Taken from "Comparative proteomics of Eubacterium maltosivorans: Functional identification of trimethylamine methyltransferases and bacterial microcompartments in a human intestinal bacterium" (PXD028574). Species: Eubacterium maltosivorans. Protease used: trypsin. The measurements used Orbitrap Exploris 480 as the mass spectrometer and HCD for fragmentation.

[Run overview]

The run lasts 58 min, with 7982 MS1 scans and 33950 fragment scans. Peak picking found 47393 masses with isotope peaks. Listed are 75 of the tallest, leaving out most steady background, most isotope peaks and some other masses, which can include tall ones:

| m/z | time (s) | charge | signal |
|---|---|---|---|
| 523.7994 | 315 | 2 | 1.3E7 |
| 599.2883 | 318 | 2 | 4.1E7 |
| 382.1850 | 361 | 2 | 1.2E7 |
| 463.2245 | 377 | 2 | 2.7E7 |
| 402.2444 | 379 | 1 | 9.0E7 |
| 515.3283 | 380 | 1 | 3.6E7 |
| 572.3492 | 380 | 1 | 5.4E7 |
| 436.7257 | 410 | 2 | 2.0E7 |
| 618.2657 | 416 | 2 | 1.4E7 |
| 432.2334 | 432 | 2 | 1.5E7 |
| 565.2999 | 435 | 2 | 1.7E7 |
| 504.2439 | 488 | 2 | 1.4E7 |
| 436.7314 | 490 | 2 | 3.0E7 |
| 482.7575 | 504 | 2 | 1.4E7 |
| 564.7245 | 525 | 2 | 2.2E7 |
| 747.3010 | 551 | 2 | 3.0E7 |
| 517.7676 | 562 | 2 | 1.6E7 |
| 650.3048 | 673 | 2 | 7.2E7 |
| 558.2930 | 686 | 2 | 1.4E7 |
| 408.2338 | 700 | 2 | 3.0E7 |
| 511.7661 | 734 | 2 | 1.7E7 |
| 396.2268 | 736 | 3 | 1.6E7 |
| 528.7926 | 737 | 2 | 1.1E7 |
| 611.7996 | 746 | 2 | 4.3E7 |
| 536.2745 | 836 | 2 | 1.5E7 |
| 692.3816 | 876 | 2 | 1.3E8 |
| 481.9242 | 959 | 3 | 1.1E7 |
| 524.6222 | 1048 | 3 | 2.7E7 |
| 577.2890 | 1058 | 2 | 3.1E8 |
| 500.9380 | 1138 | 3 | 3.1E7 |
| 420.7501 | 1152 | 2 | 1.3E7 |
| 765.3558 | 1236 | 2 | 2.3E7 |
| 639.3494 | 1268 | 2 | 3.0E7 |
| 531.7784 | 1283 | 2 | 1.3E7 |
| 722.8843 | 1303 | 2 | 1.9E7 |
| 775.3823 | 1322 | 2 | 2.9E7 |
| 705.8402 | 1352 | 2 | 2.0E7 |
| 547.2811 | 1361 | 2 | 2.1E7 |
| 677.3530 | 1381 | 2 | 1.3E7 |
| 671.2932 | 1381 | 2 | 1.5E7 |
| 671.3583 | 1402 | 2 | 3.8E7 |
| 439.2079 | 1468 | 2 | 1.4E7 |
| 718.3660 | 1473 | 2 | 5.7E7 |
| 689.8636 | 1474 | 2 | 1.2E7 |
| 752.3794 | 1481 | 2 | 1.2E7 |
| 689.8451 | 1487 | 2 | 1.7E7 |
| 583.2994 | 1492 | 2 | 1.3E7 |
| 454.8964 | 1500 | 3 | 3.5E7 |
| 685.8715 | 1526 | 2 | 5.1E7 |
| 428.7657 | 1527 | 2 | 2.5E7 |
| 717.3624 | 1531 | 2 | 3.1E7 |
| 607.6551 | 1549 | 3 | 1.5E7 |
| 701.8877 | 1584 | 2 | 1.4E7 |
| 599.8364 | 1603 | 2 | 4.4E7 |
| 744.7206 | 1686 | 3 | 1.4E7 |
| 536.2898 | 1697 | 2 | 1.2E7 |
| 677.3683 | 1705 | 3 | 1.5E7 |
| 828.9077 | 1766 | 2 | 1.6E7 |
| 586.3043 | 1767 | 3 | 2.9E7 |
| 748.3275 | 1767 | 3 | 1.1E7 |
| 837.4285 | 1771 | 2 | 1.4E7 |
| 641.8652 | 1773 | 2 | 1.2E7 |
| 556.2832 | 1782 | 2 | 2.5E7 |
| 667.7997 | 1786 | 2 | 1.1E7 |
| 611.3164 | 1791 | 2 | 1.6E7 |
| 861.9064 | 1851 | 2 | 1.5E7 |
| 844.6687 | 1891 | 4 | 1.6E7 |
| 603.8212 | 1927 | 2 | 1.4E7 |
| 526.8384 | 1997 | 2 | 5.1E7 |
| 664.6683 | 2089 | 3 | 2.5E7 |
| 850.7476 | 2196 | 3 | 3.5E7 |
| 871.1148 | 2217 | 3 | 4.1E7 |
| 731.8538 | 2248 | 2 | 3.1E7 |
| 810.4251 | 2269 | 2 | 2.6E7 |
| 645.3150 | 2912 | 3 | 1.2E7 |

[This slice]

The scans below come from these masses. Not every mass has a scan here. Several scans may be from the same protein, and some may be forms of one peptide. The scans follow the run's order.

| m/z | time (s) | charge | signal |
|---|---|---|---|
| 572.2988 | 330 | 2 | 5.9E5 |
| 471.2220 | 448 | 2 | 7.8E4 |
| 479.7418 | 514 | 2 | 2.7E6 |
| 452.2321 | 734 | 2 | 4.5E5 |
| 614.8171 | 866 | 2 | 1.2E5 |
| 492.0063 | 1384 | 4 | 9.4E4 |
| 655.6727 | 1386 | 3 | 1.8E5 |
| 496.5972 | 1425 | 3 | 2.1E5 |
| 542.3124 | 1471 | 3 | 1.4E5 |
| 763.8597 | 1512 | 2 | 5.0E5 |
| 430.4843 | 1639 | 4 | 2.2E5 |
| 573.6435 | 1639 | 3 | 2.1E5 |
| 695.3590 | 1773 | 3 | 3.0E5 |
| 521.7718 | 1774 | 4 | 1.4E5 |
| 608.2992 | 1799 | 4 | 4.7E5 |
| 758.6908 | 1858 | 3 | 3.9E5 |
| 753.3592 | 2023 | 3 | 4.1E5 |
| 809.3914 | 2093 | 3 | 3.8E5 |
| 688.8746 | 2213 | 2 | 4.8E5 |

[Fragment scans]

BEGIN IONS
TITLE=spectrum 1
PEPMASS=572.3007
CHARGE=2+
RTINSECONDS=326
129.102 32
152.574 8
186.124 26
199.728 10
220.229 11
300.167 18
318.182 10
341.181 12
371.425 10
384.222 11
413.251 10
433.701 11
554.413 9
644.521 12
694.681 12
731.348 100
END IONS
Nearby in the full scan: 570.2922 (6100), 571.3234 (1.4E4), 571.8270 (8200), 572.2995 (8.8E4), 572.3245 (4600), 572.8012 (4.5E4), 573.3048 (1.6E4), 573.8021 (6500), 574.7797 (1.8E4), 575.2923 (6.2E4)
Peak identities:
731.35,y7
186.12,b2 +GK
300.17,b3 +N
413.25,b4 +L
129.10,y1-H2O
Likeliest peptide: GKNLPGQMGNK 90%
Source protein: Large ribosomal subunit protein uL3 (rplC, A0A4P9C888)

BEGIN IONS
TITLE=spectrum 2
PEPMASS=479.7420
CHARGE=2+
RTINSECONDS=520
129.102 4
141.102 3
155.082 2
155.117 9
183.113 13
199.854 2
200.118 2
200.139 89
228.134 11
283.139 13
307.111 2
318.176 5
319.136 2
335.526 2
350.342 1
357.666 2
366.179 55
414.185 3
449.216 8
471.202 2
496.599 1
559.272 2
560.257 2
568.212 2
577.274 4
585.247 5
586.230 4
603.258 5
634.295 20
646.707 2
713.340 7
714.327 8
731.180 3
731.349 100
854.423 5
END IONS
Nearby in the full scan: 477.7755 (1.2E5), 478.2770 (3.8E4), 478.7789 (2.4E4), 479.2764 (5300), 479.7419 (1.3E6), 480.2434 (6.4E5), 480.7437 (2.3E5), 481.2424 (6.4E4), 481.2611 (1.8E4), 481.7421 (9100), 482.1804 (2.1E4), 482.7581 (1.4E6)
Peak identities:
318.18,y3 +GNK
449.22,y4 +M
577.27,y5 +Q
634.30,y6 +G
731.35,y7 +P
366.18,y7 2+
228.13,b2 +NL
129.10,y1-H2O
714.33,y7-NH3
357.67,y7-NH3 2+
200.14,a2
155.08,internal-PG
283.14,internal-PGQ
471.20,internal-PGQMG
585.25,internal-PGQMGN
Likeliest peptide: NLPGQMGNK 99%
Source protein: Large ribosomal subunit protein uL3 (rplC, A0A4P9C888)

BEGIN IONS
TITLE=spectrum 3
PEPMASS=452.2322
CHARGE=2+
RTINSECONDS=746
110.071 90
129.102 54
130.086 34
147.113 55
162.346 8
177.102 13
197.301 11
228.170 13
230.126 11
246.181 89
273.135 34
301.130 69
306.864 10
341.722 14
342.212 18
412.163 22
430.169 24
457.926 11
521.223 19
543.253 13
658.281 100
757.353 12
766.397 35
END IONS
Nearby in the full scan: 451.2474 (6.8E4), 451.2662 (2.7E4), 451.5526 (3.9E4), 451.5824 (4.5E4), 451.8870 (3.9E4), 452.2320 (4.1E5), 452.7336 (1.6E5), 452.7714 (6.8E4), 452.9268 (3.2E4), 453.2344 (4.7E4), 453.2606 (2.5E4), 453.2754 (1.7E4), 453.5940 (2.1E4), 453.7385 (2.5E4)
Peak identities:
147.11,y1 +K
246.18,y2 +V
766.40,y6
301.13,b2 +HY
430.17,b3 +E
543.25,b4 +I
658.28,b5 +D
757.35,b6 +V
129.10,y1-H2O
130.09,y1-NH3
228.17,y2-H2O
412.16,b3-H2O
273.14,a2
521.22,internal-YEID
110.07,imm(H)
Likeliest peptide: HYEIDVK 99%
Source protein: Bifunctional protein FolD (folD, A0A4P9CB19)

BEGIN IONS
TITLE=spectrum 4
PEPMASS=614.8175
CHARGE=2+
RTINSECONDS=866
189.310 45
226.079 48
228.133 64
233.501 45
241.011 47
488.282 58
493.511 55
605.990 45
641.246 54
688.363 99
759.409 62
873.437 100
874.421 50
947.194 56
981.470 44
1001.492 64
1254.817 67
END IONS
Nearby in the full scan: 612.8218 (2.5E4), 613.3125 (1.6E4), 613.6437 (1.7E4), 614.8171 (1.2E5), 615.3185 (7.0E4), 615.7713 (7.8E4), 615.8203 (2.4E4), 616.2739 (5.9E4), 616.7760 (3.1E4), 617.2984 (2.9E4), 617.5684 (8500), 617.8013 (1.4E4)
Peak identities:
488.28,y4
688.36,y6 +AE
759.41,y7 +A
873.44,y8 +N
1001.49,y9 +Q
228.13,b2 +LN
Likeliest peptide: LNQNAAEALER 99%
Source protein: Ppx/GppA family phosphatase (CPZ25_009185, A0A4P9C7I8)

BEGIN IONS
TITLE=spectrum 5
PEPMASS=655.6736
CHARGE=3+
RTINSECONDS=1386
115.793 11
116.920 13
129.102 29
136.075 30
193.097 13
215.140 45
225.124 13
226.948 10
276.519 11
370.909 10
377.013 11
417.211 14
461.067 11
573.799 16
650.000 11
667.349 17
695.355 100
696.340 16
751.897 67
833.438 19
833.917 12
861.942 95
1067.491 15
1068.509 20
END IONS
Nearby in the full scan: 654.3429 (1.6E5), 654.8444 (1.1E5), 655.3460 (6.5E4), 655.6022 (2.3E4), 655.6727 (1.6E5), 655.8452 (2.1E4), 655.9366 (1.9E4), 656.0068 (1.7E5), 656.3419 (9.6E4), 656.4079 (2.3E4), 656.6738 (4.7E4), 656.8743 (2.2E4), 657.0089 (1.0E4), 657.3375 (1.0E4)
Peak identities:
573.80,y10 2+
695.36,y13 2+ +GSV
751.90,y14 2+ +L
833.44,y15 2+ +Y
861.94,y16 2+ +G
225.12,b2-H2O
215.14,a2
650.00,prec-NH3 3+
136.08,imm(Y)
Likeliest peptide: ELGYLGSVSGRDEDKIAR 90%
Source protein: Flavin reductase (CPZ25_000360, A0A4P9CCW3)

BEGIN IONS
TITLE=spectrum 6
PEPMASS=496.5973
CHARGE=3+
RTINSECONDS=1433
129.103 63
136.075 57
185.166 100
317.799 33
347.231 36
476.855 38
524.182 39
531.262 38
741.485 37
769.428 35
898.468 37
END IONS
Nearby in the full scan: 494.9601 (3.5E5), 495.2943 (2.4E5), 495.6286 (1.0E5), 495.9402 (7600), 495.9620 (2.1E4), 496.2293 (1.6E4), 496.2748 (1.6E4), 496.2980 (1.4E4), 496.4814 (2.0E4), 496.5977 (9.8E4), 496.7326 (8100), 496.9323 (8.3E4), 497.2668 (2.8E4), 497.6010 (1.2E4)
Peak identities:
769.43,y6
898.47,y7 +E
531.26,y8 2+ +Y
129.10,y1-H2O
185.17,a2
136.08,imm(Y)
Likeliest peptide: VLVDYEAYKPYK 90%
Source protein: Ppx/GppA family phosphatase (CPZ25_009185, A0A4P9C7I8)

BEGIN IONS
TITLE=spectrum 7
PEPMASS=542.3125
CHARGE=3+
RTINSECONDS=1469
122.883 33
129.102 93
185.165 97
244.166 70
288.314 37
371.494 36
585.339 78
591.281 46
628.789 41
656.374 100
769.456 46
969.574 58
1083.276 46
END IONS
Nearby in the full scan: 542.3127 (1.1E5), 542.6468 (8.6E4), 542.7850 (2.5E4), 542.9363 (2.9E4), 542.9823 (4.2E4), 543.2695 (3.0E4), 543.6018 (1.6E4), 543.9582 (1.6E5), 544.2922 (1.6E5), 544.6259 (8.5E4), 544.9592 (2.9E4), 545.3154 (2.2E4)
Peak identities:
244.17,y2 +PK
585.34,y6
769.46,y8 +IA
656.37,b6
969.57,b9 +SLI
129.10,y1-H2O
185.17,a2
Likeliest peptide: VLEDAKSLIAGGVQPK 90%
Source protein: Bifunctional protein FolD (folD, A0A4P9CB19)

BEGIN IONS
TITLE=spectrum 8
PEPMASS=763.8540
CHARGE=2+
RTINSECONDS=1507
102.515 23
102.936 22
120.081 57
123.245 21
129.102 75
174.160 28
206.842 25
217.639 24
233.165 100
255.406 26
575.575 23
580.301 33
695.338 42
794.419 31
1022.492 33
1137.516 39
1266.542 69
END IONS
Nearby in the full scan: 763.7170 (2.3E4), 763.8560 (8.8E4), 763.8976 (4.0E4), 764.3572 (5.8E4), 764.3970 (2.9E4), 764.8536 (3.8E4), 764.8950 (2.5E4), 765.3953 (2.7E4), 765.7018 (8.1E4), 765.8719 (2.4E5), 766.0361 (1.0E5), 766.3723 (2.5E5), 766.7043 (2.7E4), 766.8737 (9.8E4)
Peak identities:
580.30,y4
695.34,y5 +D
794.42,y6 +V
1022.49,y8 +NN
1137.52,y9 +D
1266.54,y10 +E
233.17,a2
120.08,imm(F)
Likeliest peptide: FLEDNNVDYELR 90%
Source protein: Arsenate reductase family protein (CPZ25_012495, A0A4P9CBA6)

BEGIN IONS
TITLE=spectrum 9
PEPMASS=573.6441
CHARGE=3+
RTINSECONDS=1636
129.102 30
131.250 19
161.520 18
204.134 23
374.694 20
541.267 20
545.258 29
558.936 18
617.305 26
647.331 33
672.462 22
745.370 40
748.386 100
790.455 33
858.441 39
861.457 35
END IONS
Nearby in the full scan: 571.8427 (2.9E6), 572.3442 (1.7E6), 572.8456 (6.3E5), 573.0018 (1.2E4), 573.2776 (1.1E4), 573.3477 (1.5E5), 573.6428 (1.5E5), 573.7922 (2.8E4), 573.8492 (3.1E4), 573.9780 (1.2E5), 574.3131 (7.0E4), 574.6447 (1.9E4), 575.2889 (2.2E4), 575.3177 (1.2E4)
Peak identities:
204.13,y2 +GK
647.33,y6
748.39,y7 +T
374.69,y7 2+
861.46,y8 +I
745.37,b6
858.44,b7 +L
129.10,y1-H2O
Likeliest peptide: IAKDWMLITAEKDGK 90%
Source protein: Flavin reductase (CPZ25_000360, A0A4P9CCW3)

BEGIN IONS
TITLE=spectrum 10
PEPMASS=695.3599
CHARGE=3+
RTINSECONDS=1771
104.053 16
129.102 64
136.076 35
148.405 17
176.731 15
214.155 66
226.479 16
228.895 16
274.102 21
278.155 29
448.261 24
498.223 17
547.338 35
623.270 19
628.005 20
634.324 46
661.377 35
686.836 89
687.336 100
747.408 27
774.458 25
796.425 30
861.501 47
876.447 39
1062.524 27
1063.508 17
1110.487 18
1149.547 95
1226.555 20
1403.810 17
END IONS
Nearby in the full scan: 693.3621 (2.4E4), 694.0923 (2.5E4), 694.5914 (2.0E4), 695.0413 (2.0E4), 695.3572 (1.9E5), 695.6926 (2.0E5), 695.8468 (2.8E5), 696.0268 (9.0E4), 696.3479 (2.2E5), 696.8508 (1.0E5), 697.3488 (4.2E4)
Peak identities:
547.34,y4
661.38,y5 +N
774.46,y6 +L
861.50,y7 +S
628.01,y16 3+
623.27,b5
1110.49,b10
274.10,internal-TGD
136.08,imm(Y)
Likeliest peptide: SDYKEITTGDLSLNPFKR 90%
Source protein: Flavin reductase (CPZ25_000360, A0A4P9CCW3)

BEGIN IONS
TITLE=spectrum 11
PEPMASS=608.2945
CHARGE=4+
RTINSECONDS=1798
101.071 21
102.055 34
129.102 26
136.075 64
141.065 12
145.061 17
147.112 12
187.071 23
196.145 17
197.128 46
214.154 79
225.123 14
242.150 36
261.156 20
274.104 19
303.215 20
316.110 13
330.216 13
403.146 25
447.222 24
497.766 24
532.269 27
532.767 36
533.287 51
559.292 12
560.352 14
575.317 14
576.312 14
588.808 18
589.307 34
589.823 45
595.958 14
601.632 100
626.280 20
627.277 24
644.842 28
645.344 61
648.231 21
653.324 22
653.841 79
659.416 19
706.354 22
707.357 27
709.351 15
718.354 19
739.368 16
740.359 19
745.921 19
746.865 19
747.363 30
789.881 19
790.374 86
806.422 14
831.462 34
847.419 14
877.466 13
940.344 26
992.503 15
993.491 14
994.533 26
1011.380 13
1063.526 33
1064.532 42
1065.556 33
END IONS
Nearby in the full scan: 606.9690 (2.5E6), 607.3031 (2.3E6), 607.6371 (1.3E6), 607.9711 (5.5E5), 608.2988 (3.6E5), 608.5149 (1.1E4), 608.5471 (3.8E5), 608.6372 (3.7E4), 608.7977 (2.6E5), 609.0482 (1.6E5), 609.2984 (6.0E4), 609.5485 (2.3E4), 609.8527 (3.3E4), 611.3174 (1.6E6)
Peak identities:
303.22,y2 +KR
560.35,y4 +KE
659.42,y5 +V
330.22,y5 2+
831.46,y7 +GD
994.53,y8 +Y
497.77,y8 2+
1065.56,y9 +A
533.29,y9 2+
589.82,y10 2+ +L
745.92,y13 2+ +AIQ
648.23,b6
940.34,b8 +YE
1011.38,b9 +A
644.84,y11-H2O 2+
645.34,y11-NH3 2+
101.07,imm(Q)
102.06,imm(E)
136.08,imm(Y)
Likeliest peptide: NM(+15.99)DVDGYEAIQLAYGDVKEKR 99%
Source protein: Large ribosomal subunit protein uL3 (rplC, A0A4P9C888)

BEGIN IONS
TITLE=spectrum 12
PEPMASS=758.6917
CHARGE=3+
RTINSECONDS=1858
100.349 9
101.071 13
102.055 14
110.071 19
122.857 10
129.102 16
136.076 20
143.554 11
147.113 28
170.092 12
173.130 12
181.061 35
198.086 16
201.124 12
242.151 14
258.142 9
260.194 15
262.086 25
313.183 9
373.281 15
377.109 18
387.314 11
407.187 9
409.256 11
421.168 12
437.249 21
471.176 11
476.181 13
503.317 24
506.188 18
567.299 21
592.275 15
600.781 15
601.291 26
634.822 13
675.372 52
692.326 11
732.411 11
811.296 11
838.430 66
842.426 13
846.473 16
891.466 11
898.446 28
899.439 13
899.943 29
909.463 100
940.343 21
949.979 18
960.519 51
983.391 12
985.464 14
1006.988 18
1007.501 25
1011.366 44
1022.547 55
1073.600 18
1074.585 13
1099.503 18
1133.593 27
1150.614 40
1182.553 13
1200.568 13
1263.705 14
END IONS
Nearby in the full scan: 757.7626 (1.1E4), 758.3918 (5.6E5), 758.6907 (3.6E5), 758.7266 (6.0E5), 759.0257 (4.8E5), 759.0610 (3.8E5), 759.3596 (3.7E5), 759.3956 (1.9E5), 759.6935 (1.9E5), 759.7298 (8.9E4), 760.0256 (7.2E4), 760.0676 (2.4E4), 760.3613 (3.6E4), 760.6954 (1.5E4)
Compared with scan 11, this peptide measures about 156.10 Da lighter. Recurring here: scan 11's b8 and b9. Shifted by that mass: scan 11's y5 to 503.32 (y4 here), y7 to 675.37 (y6 here), y8 to 838.43 (y7 here), y9 to 909.46 (y8 here).
Peak identities:
147.11,y1 +K
503.32,y4 +VKE
675.37,y6 +GD
838.43,y7 +Y
909.46,y8 +A
1022.55,y9 +L
1150.61,y10 +Q
1263.71,y11 +I
842.43,y15 2+
899.94,y16 2+ +D
1006.99,y18 2+ +DV
262.09,b2 +NM(+15.99)
377.11,b3 +D
476.18,b4 +V
811.30,b7 +DGY
940.34,b8 +E
1011.37,b9 +A
129.10,y1-H2O
258.14,y2-H2O
891.47,y8-H2O
1133.59,y10-NH3
567.30,y10-NH3 2+
198.09,b2-CH4SO
242.15,internal-IQ
421.17,internal-GYEA
101.07,imm(Q)
102.06,imm(E)
136.08,imm(Y)
Likeliest peptide: NM(+15.99)DVDGYEAIQLAYGDVKEK 99%
Source protein: Large ribosomal subunit protein uL3 (rplC, A0A4P9C888)

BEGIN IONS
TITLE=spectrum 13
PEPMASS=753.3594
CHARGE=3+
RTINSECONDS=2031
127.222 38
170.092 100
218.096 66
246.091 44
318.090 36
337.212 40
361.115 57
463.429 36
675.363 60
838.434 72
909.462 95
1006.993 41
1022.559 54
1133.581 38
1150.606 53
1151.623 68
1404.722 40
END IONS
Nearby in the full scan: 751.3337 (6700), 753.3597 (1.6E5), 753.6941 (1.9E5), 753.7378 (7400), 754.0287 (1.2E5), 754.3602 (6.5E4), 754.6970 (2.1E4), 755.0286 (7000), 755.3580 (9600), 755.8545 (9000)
Against scan 12, this peptide measures about 16.00 Da lighter. Recurring here: that scan's y6, y7, y8, y9, y10 and y18 2+. Moved by the same mass: scan 12's b2 to 246.09, b3 to 361.12.
Peak identities:
675.36,y6
838.43,y7 +Y
909.46,y8 +A
1022.56,y9 +L
1150.61,y10 +Q
1006.99,y18 2+
246.09,b2 +NM
361.12,b3 +D
1133.58,y10-NH3
218.10,a2
Likeliest peptide: NMDVDGYEAIQLAYGDVKEK 90%
Source protein: Large ribosomal subunit protein uL3 (rplC, A0A4P9C888)

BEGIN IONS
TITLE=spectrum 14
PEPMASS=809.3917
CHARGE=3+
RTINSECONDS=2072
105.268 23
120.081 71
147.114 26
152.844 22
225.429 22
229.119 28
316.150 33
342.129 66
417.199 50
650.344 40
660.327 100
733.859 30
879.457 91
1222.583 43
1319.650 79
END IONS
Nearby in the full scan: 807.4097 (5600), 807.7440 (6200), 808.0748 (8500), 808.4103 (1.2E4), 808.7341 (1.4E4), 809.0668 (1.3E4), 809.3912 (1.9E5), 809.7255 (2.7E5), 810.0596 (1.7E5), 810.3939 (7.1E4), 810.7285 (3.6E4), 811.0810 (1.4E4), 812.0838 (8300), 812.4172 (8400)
Peak identities:
147.11,y1 +K
650.34,y6
879.46,y8 +TQ
1222.58,y11 +EDV
1319.65,y12 +P
660.33,y12 2+
733.86,y13 2+ +F
417.20,b4
229.12,internal-EV
316.15,internal-VES
342.13,internal-PED
120.08,imm(F)
Likeliest peptide: SSIEVESVEFPEDVTQADFVAK 90%
Source protein: Bifunctional protein FolD (folD, A0A4P9CB19)

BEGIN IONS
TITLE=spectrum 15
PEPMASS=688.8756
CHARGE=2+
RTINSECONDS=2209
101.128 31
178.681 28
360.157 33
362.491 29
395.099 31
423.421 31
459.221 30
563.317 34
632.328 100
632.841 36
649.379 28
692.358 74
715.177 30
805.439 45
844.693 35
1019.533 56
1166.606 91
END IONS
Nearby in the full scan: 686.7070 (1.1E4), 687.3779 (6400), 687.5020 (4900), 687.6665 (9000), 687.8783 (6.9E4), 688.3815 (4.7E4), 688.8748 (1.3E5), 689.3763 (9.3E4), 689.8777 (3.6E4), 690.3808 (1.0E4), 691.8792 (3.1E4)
Peak identities:
563.32,y5
692.36,y6 +E
805.44,y7 +L
1019.53,y9 +DV
1166.61,y10 +F
632.33,y11 2+ +P
360.16,internal-PFD
459.22,internal-PFDV
Likeliest peptide: IPFDVLESISTR 99%
Source protein: GMP synthase [glutamine-hydrolyzing] (guaA, A0A4P9C9D4)

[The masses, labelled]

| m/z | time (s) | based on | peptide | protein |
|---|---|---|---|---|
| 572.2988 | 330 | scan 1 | GKNLPGQMGNK | rplC |
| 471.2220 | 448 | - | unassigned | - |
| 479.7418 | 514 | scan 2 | NLPGQMGNK | rplC |
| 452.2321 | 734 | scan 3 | HYEIDVK | folD |
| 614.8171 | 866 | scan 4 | LNQNAAEALER | Ppx/GppA family phosphatase (A0A4P9C7I8) |
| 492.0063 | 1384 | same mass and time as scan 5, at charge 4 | ELGYLGSVSGRDEDKIAR | Flavin reductase (A0A4P9CCW3) |
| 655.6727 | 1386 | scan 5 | ELGYLGSVSGRDEDKIAR | Flavin reductase (A0A4P9CCW3) |
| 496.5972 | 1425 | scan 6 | VLVDYEAYKPYK | Ppx/GppA family phosphatase (A0A4P9C7I8) |
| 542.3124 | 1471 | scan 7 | VLEDAKSLIAGGVQPK | folD |
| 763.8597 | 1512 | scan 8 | FLEDNNVDYELR | Arsenate reductase family protein (A0A4P9CBA6) |
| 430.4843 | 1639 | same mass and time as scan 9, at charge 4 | IAKDWMLITAEKDGK | Flavin reductase (A0A4P9CCW3) |
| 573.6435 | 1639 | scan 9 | IAKDWMLITAEKDGK | Flavin reductase (A0A4P9CCW3) |
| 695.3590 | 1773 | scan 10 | SDYKEITTGDLSLNPFKR | Flavin reductase (A0A4P9CCW3) |
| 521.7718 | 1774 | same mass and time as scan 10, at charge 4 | SDYKEITTGDLSLNPFKR | Flavin reductase (A0A4P9CCW3) |
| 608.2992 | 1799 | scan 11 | NM(+15.99)DVDGYEAIQLAYGDVKEKR | rplC |
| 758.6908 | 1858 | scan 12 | NM(+15.99)DVDGYEAIQLAYGDVKEK | rplC |
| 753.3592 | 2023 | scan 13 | NMDVDGYEAIQLAYGDVKEK | rplC |
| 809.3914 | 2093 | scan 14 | SSIEVESVEFPEDVTQADFVAK | folD |
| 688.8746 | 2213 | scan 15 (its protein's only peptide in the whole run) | IPFDVLESISTR | guaA (rests on one peptide) |

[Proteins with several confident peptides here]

- Scans 1, 2, 11, 12 and 13: 4 peptides of Large ribosomal subunit protein uL3 (rplC, A0A4P9C888). These scans cover residues 40-60 and 158-168 of its 209 residues.
- Scans 3, 7 and 14: 3 peptides of Bifunctional protein FolD (folD, A0A4P9CB19). These scans cover residues 19-34, 60-81 and 152-158 of its 300 residues.
- Scans 4 and 6: 2 peptides of Ppx/GppA family phosphatase (CPZ25_009185, A0A4P9C7I8). These scans cover residues 190-212 of its 317 residues.
- Scans 5, 9 and 10: 3 peptides of Flavin reductase (CPZ25_000360, A0A4P9CCW3). These scans cover residues 2-34 and 86-103 of its 168 residues.